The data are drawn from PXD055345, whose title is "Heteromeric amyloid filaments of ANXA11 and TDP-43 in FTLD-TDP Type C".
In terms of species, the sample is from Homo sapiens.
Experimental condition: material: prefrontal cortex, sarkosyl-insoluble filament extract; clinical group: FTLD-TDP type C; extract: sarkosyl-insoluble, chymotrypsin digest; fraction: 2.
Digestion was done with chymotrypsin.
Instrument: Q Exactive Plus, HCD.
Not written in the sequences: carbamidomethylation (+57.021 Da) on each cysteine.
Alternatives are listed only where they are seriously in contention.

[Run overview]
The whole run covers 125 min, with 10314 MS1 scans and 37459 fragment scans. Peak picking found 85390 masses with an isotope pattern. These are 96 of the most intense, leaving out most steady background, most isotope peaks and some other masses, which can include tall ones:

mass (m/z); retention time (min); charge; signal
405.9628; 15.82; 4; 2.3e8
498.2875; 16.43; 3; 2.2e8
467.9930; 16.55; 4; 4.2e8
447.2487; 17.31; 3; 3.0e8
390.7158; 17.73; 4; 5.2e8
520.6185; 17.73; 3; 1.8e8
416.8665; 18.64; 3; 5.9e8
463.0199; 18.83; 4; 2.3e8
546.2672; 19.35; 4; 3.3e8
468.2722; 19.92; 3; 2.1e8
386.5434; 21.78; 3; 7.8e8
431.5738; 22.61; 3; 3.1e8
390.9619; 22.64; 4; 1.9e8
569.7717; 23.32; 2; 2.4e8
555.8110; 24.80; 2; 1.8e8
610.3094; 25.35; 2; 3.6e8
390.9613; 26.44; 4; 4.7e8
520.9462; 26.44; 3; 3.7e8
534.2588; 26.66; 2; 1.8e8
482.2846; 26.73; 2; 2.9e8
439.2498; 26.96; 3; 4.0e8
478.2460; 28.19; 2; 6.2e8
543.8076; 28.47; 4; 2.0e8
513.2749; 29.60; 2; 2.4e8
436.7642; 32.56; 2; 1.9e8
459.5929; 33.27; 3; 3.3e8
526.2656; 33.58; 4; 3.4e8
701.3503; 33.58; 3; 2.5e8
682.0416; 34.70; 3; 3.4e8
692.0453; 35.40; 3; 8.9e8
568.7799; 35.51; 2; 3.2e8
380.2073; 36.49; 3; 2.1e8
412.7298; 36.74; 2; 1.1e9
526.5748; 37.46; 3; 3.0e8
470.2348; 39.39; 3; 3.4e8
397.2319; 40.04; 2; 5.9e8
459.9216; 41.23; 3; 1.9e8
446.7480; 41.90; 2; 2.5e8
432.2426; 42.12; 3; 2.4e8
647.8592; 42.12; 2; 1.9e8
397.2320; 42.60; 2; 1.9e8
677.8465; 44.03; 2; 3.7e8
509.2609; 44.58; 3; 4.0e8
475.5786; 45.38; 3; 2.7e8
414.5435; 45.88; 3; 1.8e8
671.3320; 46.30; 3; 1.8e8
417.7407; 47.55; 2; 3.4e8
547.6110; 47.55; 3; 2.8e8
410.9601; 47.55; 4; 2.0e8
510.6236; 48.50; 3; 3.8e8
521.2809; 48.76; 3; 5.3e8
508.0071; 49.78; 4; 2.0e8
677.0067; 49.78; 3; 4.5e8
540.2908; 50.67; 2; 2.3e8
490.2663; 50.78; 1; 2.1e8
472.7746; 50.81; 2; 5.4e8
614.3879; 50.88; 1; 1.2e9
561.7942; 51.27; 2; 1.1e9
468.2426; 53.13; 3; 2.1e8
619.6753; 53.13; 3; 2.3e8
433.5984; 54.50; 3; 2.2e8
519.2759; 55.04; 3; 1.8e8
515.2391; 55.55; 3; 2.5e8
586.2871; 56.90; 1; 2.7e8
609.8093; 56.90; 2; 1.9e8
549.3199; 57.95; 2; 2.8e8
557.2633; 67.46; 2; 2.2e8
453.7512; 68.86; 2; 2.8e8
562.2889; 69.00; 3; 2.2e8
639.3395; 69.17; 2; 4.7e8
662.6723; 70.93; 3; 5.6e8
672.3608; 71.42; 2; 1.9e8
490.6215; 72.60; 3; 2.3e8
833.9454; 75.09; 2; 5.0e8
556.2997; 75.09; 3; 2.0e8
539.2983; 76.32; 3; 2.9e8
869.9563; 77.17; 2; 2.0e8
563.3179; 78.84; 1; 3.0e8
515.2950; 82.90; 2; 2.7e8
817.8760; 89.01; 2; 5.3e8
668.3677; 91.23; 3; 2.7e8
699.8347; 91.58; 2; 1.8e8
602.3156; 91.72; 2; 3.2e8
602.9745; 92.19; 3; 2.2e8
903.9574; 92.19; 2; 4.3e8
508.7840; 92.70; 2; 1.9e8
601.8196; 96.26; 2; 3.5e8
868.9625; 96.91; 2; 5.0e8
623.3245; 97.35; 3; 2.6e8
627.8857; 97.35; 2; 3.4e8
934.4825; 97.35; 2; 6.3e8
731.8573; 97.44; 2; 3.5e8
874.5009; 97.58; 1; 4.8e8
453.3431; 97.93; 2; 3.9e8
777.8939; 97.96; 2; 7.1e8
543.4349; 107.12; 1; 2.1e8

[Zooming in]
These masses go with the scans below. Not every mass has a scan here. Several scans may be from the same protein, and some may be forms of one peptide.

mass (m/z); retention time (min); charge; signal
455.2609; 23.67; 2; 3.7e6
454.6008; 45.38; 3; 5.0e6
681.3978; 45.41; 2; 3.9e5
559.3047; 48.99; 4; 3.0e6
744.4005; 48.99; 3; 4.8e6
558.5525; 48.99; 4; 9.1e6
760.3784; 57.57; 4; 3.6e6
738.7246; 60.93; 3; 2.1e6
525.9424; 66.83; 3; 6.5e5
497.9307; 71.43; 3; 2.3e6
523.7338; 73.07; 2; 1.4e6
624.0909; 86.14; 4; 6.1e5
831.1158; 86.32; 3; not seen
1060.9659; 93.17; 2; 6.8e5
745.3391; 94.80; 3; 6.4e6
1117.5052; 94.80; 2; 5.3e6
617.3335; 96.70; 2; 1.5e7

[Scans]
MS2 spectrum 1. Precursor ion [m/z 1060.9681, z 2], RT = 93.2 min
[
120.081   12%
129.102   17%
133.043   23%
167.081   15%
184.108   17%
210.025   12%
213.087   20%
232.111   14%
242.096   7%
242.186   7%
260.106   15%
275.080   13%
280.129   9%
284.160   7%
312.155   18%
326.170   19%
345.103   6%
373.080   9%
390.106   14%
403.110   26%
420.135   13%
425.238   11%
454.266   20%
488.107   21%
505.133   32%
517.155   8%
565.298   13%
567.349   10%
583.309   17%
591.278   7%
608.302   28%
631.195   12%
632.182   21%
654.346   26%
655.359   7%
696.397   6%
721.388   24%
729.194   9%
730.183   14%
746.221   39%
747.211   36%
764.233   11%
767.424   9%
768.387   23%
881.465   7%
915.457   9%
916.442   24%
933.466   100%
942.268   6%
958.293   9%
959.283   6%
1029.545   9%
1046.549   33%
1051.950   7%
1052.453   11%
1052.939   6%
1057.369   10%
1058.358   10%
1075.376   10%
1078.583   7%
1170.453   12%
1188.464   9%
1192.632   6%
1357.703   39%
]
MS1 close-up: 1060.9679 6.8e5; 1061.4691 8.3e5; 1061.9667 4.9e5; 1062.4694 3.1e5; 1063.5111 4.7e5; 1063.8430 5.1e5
ID: QMCNDDPDVLPDLKEANF (confidence 0.90)
Marked peaks: 280.129 = y2, 608.302 = y5, 721.388 = y6, 933.466 = y8, 1046.549 = y9, 1357.703 = y12, 260.106 = b2, 420.135 = b3, 764.233 = b6, 1075.376 = b9, 1188.464 = b10, 591.278 = y5-NH3, 915.457 = y8-H2O, 916.442 = y8-NH3, 242.096 = b2-H2O, 403.110 = b3-NH3, 517.155 = b4-NH3, 631.195 = b5-H2O, 632.182 = b5-NH3, 746.221 = b6-H2O, 747.211 = b6-NH3, 958.293 = b8-H2O, 959.283 = b8-NH3, 1057.369 = b9-H2O, 1058.358 = b9-NH3, 1170.453 = b10-H2O, 232.111 = a2, 1051.950 = precursor-H2O²⁺, 1052.453 = precursor-NH3²⁺, 213.087 = int(DP), 242.186 = int(LK), 275.080 = int(CN), 312.155 = int(PDV), 326.170 = int(LPD), 345.103 = int(NDD), 390.106 = int(CND), 425.238 = int(PDVL), 454.266 = int(PDLK), 505.133 = int(CNDD), 583.309 = int(PDLKE), 654.346 = int(PDLKEA), 120.081 = immonium F, 133.043 = immonium C(cam)

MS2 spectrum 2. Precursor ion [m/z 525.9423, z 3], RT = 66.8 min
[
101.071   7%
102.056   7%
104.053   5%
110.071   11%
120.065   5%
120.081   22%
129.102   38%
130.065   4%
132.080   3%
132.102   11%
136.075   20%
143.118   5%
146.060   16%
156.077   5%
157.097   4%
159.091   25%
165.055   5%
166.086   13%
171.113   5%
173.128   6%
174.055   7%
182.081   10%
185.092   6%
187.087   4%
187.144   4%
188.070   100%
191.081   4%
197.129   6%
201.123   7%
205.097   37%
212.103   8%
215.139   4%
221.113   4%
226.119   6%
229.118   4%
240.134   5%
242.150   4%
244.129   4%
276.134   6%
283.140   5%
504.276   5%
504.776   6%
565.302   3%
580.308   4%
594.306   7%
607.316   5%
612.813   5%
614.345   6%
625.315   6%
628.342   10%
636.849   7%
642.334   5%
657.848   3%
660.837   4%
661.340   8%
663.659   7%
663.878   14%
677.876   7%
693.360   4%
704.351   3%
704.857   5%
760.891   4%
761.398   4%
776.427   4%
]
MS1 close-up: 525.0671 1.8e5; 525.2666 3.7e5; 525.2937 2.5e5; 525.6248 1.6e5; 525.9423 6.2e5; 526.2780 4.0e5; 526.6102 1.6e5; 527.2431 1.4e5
ID: KEVQKYPNAELAW (confidence 0.90)
Marked peaks: 205.097 = y1, 276.134 = y2, 776.427 = b6, 594.306 = b10²⁺, 187.087 = y1-H2O, 240.134 = b2-H2O, 642.334 = b11-NH3²⁺, 101.071 = immonium Q, 102.056 = immonium E, 136.075 = immonium Y, 159.091 = immonium W

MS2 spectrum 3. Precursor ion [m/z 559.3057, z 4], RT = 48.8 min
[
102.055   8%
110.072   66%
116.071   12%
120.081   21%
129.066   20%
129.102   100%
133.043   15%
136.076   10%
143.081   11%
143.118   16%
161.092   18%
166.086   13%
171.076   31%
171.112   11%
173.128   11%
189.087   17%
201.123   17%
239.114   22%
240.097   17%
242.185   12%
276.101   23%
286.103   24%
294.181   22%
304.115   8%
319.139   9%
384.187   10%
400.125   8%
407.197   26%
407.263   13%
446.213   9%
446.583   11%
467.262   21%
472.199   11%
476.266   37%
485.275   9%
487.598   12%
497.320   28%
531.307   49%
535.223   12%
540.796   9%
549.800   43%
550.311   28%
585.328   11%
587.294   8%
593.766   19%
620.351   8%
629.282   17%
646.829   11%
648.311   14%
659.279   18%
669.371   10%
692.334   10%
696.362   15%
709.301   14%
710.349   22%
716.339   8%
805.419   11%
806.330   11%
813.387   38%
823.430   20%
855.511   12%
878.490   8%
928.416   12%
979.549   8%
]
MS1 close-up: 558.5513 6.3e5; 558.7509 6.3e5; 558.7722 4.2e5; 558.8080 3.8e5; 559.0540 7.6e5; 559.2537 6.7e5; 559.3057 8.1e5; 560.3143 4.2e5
ID: QRVIPEDGPAAQNPENVKRL isolated at M+3 (confidence 0.35)
Marked peaks: 855.511 = y7, 485.275 = y8²⁺, 620.351 = y11²⁺, 497.320 = b4, 476.266 = y8-H2O²⁺, 540.796 = y9-NH3²⁺, 102.055 = immonium E

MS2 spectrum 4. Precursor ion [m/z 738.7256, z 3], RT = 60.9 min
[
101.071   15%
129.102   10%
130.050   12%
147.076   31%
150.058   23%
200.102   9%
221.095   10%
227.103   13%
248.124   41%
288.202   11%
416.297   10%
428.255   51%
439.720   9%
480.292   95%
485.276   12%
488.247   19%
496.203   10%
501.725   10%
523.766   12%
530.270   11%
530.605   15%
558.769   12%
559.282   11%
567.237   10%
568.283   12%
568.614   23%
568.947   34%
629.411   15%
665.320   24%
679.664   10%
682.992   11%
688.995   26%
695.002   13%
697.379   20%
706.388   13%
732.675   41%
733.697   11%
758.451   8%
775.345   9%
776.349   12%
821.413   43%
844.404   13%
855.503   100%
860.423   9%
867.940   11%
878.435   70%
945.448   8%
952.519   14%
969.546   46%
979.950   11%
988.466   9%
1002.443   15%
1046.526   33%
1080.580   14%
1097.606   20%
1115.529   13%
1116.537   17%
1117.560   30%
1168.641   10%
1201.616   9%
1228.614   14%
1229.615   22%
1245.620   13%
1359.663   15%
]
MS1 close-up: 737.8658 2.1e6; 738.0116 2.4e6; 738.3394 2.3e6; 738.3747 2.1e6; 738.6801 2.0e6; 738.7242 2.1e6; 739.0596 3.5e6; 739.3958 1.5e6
ID: (pyro)-QRVIPEDGPAAQNPENVKRL (confidence 0.99)
Marked peaks: 288.202 = y2, 416.297 = y3, 629.411 = y5, 758.451 = y6, 855.503 = y7, 428.255 = y7²⁺, 969.546 = y8, 485.276 = y8²⁺, 1097.606 = y9, 1168.641 = y10, 697.379 = y13²⁺, 867.940 = y16²⁺, 480.292 = b4, 706.388 = b6, 821.413 = b7, 878.435 = b8, 439.720 = b8²⁺, 488.247 = b9²⁺, 1046.526 = b10, 523.766 = b10²⁺, 1117.560 = b11, 559.282 = b11²⁺, 1245.620 = b12, 1359.663 = b13, 952.519 = y8-NH3, 1080.580 = y9-NH3, 860.423 = b8-H2O, 200.102 = int(AQ), 227.103 = int(PE), 496.203 = int(PEDGP), 567.237 = int(PEDGPA), 101.071 = immonium Q

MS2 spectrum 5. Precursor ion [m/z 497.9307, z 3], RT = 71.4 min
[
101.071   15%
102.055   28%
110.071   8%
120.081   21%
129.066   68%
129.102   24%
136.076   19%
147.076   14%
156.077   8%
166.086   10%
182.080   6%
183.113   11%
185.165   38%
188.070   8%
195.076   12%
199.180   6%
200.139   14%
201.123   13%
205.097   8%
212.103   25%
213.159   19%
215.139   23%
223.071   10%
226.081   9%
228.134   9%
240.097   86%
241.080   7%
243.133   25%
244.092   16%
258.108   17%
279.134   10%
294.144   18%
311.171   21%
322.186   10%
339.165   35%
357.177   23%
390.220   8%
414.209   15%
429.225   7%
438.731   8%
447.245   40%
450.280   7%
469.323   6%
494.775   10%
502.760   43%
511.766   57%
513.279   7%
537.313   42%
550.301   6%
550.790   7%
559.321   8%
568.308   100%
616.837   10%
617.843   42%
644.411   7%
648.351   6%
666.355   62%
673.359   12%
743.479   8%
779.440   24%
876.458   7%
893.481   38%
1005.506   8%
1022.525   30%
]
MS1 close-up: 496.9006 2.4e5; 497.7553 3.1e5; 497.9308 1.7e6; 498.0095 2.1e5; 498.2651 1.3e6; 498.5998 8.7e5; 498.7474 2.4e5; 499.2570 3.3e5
ID: EQVLENLESKRF (confidence 0.99)
Marked peaks: 166.086 = y1, 322.186 = y2, 450.280 = y3, 537.313 = y4, 666.355 = y5, 779.440 = y6, 390.220 = y6²⁺, 893.481 = y7, 447.245 = y7²⁺, 1022.525 = y8, 511.766 = y8²⁺, 568.308 = y9²⁺, 617.843 = y10²⁺, 258.108 = b2, 357.177 = b3, 648.351 = y5-H2O, 876.458 = y7-NH3, 438.731 = y7-NH3²⁺, 1005.506 = y8-NH3, 502.760 = y8-H2O²⁺, 673.359 = y11-NH3²⁺, 240.097 = b2-H2O, 241.080 = b2-NH3, 339.165 = b3-H2O, 102.055 = a1, 185.165 = int(VL-CO), 200.139 = int(QV-CO), 213.159 = int(VL), 215.139 = int(LE-CO), 226.081 = int(EN-H2O), 228.134 = int(QV), 243.133 = int(LE), 244.092 = int(EN), 101.071 = immonium Q, 120.081 = immonium F

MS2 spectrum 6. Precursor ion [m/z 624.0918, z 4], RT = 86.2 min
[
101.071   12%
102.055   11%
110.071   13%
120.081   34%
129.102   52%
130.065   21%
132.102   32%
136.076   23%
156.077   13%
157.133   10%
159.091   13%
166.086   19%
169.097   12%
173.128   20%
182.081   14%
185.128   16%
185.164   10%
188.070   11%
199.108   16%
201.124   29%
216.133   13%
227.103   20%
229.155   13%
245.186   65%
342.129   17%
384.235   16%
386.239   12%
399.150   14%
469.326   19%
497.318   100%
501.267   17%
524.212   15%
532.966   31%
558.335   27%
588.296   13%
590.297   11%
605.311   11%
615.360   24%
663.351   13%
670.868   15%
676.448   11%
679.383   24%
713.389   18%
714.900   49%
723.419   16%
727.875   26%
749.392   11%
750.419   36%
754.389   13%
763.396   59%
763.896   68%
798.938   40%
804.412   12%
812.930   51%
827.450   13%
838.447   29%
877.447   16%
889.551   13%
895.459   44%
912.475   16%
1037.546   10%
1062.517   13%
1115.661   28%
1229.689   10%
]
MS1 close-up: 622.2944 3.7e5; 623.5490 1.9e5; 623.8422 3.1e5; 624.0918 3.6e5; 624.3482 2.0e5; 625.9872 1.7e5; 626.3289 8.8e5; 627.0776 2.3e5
ID: QRVIPEDGPAAQNPENVKRLLF isolated at M+2 (confidence 0.99)
Marked peaks: 166.086 = y1, 676.448 = y5, 889.551 = y7, 1115.661 = y9, 558.335 = y9²⁺, 1229.689 = y10, 615.360 = y10²⁺, 679.383 = y11²⁺, 714.900 = y12²⁺, 750.419 = y13²⁺, 798.938 = y14²⁺, 532.966 = y14³⁺, 827.450 = y15²⁺, 384.235 = b3, 497.318 = b4, 723.419 = b6, 838.447 = b7, 895.459 = b8, 670.868 = y11-NH3²⁺, 877.447 = b8-H2O, 101.071 = a1, 469.326 = a4, 169.097 = int(PA), 199.108 = int(PE-CO), 227.103 = int(PE), 342.129 = int(PED), 399.150 = int(PEDG), 102.055 = immonium E, 120.081 = immonium F

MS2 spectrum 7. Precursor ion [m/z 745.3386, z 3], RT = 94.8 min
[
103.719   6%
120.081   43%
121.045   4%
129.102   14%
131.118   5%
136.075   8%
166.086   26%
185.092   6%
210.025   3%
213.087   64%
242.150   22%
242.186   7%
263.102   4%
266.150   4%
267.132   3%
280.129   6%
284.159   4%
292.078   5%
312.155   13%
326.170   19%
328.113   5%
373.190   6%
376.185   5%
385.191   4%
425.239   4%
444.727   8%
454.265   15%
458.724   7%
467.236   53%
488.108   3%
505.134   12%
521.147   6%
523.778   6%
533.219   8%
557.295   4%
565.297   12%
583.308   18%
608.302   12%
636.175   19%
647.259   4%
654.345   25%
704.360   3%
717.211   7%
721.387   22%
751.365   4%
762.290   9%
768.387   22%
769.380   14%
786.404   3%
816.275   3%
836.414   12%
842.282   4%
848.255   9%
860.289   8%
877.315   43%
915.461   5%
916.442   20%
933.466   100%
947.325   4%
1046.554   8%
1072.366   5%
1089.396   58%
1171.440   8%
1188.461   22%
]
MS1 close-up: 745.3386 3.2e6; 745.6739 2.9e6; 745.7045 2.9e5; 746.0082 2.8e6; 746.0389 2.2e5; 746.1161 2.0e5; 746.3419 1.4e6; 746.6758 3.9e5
Compared with scan 1, the neutral mass is about 113.07 Da heavier. Recurring here: that scan's y2, y5, y6, y8 and y9. Moved by the same mass: that scan's b3 to 533.219 (b4 here), b6 to 877.315 (b7 here), b9 to 1188.461 (b10 here).
ID: LQMCNDDPDVLPDLKEANF (confidence 0.99)
Marked peaks: 166.086 = y1, 280.129 = y2, 608.302 = y5, 721.387 = y6, 836.414 = y7, 933.466 = y8, 467.236 = y8²⁺, 1046.554 = y9, 523.778 = y9²⁺, 242.150 = b2, 373.190 = b3, 533.219 = b4, 647.259 = b5, 762.290 = b6, 877.315 = b7, 1089.396 = b9, 1188.461 = b10, 263.102 = y2-NH3, 704.360 = y6-NH3, 915.461 = y8-H2O, 916.442 = y8-NH3, 458.724 = y8-NH3²⁺, 860.289 = b7-NH3, 1072.366 = b9-NH3, 1171.440 = b10-NH3, 185.092 = int(DP-CO), 213.087 = int(DP), 242.186 = int(LK), 292.078 = int(MC), 312.155 = int(PDV), 326.170 = int(LPD), 328.113 = int(DDP), 425.239 = int(PDVL), 454.265 = int(PDLK), 505.134 = int(CNDD), 521.147 = int(MCND), 583.308 = int(PDLKE), 654.345 = int(PDLKEA), 120.081 = immonium F

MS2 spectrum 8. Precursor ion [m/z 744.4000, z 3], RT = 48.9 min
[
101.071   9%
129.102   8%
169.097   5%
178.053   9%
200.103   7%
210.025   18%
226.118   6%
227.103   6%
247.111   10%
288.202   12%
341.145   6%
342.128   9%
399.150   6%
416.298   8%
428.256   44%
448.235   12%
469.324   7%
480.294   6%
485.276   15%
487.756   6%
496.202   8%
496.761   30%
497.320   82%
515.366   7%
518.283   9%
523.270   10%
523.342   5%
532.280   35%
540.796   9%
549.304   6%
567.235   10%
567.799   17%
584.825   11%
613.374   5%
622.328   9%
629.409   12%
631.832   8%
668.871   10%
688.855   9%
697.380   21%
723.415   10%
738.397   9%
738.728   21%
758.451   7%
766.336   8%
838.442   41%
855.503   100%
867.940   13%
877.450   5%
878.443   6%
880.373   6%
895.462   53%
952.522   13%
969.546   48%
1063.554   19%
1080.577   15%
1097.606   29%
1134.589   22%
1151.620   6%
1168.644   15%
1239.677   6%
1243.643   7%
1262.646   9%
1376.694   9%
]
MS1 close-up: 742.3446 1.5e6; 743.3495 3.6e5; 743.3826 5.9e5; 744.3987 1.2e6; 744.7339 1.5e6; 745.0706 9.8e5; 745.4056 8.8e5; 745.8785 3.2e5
Relative to scan 4, the neutral mass is about 17.02 Da heavier. Recurring here: scan 4's y7, y7²⁺, y8, y8²⁺, y9, y10, y13²⁺ and y16²⁺. Shifted by that mass, divided by the ion's charge: that scan's b4 to 497.320, b6 to 723.415, b7 to 838.442, b8 to 895.462, b8²⁺ to 448.235.
ID: QRVIPEDGPAAQNPENVKRL (confidence 0.99)
Marked peaks: 288.202 = y2, 416.298 = y3, 515.366 = y4, 629.409 = y5, 758.451 = y6, 855.503 = y7, 428.256 = y7²⁺, 969.546 = y8, 485.276 = y8²⁺, 1097.606 = y9, 549.304 = y9²⁺, 1168.644 = y10, 584.825 = y10²⁺, 1239.677 = y11, 668.871 = y12²⁺, 697.380 = y13²⁺, 867.940 = y16²⁺, 497.320 = b4, 723.415 = b6, 838.442 = b7, 895.462 = b8, 448.235 = b8²⁺, 496.761 = b9²⁺, 1063.554 = b10, 532.280 = b10²⁺, 1134.589 = b11, 567.799 = b11²⁺, 1262.646 = b12, 631.832 = b12²⁺, 1376.694 = b13, 688.855 = b13²⁺, 952.522 = y8-NH3, 1080.577 = y9-NH3, 540.796 = y9-NH3²⁺, 1151.620 = y10-NH3, 480.294 = b4-NH3, 877.450 = b8-H2O, 878.443 = b8-NH3, 487.756 = b9-H2O²⁺, 523.270 = b10-H2O²⁺, 101.071 = a1, 469.324 = a4, 738.397 = precursor-H2O³⁺, 738.728 = precursor-NH3³⁺, 169.097 = int(PA), 200.103 = int(AQ), 226.118 = int(GPA), 227.103 = int(PE), 341.145 = int(NPE), 342.128 = int(PED), 399.150 = int(PEDG), 496.202 = int(PEDGP)

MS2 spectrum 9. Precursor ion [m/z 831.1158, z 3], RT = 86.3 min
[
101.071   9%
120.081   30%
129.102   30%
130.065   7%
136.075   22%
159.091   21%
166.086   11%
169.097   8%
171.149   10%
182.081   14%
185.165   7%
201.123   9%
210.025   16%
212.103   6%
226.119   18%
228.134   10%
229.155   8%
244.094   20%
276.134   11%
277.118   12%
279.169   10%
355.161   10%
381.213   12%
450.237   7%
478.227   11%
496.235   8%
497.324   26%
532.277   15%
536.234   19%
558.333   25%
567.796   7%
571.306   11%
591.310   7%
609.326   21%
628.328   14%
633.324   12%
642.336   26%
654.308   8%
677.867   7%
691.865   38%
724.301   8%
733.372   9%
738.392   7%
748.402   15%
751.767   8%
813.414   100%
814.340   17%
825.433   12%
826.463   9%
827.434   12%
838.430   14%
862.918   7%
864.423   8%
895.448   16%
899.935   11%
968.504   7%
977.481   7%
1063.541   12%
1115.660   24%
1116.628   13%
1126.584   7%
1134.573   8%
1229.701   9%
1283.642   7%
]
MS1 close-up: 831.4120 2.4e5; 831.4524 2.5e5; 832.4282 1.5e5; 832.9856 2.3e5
Compared with scan 8, this peptide measures about 260.15 Da heavier. Recurring here: scan 8's b4, b7, b8, b10, b10²⁺, b11 and b11²⁺. Shifted by that mass, divided by the ion's charge: that scan's y7 to 1115.660 (y9 here), y7²⁺ to 558.333 (y9²⁺ here), y8 to 1229.701 (y10 here).
ID: QRVIPEDGPAAQNPENVKRLLF (confidence 0.90)
Marked peaks: 166.086 = y1, 279.169 = y2, 1115.660 = y9, 558.333 = y9²⁺, 1229.701 = y10, 497.324 = b4, 838.430 = b7, 895.448 = b8, 1063.541 = b10, 532.277 = b10²⁺, 1134.573 = b11, 567.796 = b11²⁺, 899.935 = b17-NH3²⁺, 101.071 = a1, 825.433 = precursor-NH3³⁺, 226.119 = int(GPA), 120.081 = immonium F

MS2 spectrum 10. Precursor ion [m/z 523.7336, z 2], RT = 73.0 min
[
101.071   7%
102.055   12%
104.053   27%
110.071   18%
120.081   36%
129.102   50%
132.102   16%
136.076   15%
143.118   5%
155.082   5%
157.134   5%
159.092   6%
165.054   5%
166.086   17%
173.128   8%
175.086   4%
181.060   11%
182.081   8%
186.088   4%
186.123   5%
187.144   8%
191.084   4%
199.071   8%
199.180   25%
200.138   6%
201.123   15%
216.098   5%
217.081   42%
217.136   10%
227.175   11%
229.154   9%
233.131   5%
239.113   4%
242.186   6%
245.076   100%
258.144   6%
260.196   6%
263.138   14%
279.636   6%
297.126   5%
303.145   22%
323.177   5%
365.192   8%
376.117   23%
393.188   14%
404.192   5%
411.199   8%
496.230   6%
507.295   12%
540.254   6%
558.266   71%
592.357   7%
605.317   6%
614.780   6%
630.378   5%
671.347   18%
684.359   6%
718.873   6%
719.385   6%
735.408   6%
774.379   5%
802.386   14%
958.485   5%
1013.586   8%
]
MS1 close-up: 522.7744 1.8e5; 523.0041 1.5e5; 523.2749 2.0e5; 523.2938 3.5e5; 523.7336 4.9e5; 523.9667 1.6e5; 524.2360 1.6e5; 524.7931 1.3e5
ID: DEMLPGTHF (confidence 0.99)
Marked peaks: 166.086 = y1, 303.145 = y2, 404.192 = y3, 558.266 = y5, 279.636 = y5²⁺, 671.347 = y6, 802.386 = y7, 245.076 = b2, 376.117 = b3, 540.254 = y5-H2O, 217.081 = a2, 155.082 = int(PG), 239.113 = int(TH), 393.188 = int(PGTH), 102.055 = immonium E, 104.053 = immonium M, 110.071 = immonium H, 120.081 = immonium F

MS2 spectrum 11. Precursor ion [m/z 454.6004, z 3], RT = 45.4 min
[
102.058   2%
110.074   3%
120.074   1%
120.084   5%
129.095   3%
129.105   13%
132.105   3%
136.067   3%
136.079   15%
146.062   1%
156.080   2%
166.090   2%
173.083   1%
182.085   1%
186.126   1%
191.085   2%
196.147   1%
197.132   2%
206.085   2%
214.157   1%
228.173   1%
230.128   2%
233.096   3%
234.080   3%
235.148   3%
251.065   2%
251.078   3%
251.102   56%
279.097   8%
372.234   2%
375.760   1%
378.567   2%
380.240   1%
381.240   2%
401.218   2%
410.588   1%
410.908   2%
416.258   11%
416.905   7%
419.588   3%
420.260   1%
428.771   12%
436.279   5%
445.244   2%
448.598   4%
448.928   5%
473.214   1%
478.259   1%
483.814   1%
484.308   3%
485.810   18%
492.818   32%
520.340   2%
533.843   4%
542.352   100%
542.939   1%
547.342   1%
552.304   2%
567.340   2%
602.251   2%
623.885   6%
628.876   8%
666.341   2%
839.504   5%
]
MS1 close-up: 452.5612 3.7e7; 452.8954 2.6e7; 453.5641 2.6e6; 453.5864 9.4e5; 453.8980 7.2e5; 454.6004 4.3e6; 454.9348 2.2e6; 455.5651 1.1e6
ID: DYVKPRLRTTI (confidence 0.99)
Marked peaks: 380.240 = y6²⁺, 428.771 = y7²⁺, 492.818 = y8²⁺, 542.352 = y9²⁺, 623.885 = y10²⁺, 416.258 = y10³⁺, 279.097 = b2, 839.504 = y7-NH3, 420.260 = y7-NH3²⁺, 483.814 = y8-H2O²⁺, 484.308 = y8-NH3²⁺, 533.843 = y9-NH3²⁺, 251.102 = a2, 448.598 = precursor-H2O³⁺, 448.928 = precursor-NH3³⁺

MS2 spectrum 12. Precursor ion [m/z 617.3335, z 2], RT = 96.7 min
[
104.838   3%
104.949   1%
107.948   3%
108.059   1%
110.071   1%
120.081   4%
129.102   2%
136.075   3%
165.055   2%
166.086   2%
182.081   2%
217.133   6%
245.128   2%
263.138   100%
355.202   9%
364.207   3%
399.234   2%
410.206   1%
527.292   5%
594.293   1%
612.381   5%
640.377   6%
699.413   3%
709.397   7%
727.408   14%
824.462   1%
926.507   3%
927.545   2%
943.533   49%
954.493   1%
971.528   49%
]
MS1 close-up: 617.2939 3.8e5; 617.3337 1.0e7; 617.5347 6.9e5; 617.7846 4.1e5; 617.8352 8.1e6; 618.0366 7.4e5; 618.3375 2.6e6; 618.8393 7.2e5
ID: RLEQISPFPF (confidence 0.50); alternatively RIEQLSPFPF (confidence 0.50)
The I/L forms fit the peaks equally well.
Marked peaks for the first candidate: 166.086 = y1, 263.138 = y2, 410.206 = y3, 594.293 = y5, 399.234 = b3, 527.292 = b4, 640.377 = b5, 727.408 = b6, 364.207 = b6²⁺, 824.462 = b7, 971.528 = b8, 245.128 = y2-H2O, 709.397 = b6-H2O, 355.202 = b6-H2O²⁺, 954.493 = b8-NH3, 612.381 = a5, 699.413 = a6, 943.533 = a8, 120.081 = immonium F

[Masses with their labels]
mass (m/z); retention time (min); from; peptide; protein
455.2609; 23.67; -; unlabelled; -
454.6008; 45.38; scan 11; DYVKPRLRTTI; OGDH
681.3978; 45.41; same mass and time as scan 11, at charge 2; DYVKPRLRTTI; OGDH
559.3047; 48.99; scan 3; QRVIPEDGPAAQNPENVKRL isolated at M+3 (only a guess); OGDH, if the peptide is right
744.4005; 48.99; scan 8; QRVIPEDGPAAQNPENVKRL; OGDH
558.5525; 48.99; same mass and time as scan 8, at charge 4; QRVIPEDGPAAQNPENVKRL; OGDH
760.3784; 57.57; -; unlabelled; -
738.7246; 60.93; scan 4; (pyro)-QRVIPEDGPAAQNPENVKRL; OGDH
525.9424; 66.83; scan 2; KEVQKYPNAELAW; OGDH
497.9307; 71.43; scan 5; EQVLENLESKRF; TST
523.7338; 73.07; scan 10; DEMLPGTHF; OGDH
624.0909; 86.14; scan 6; QRVIPEDGPAAQNPENVKRLLF isolated at M+2; OGDH
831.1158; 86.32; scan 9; QRVIPEDGPAAQNPENVKRLLF; OGDH
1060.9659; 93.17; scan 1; QMCNDDPDVLPDLKEANF; OGDH
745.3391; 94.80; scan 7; LQMCNDDPDVLPDLKEANF; OGDH
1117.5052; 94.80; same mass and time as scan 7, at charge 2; LQMCNDDPDVLPDLKEANF; OGDH
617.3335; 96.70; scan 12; RLEQISPFPF (I or L uncertain); OGDH (or a close relative)

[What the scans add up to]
- Scans 1, 2, 4, 6, 7, 8, 9, 10, 11 and 12: 8 peptides of 2-oxoglutarate dehydrogenase complex component E1 (OGDH, Q02218). These scans cover residues 799-817, 873-903, 929-938, 943-955 and 967-977 of its 1023 residues. 1 of the peptides could also come from a close relative. Scan 3 may belong here too.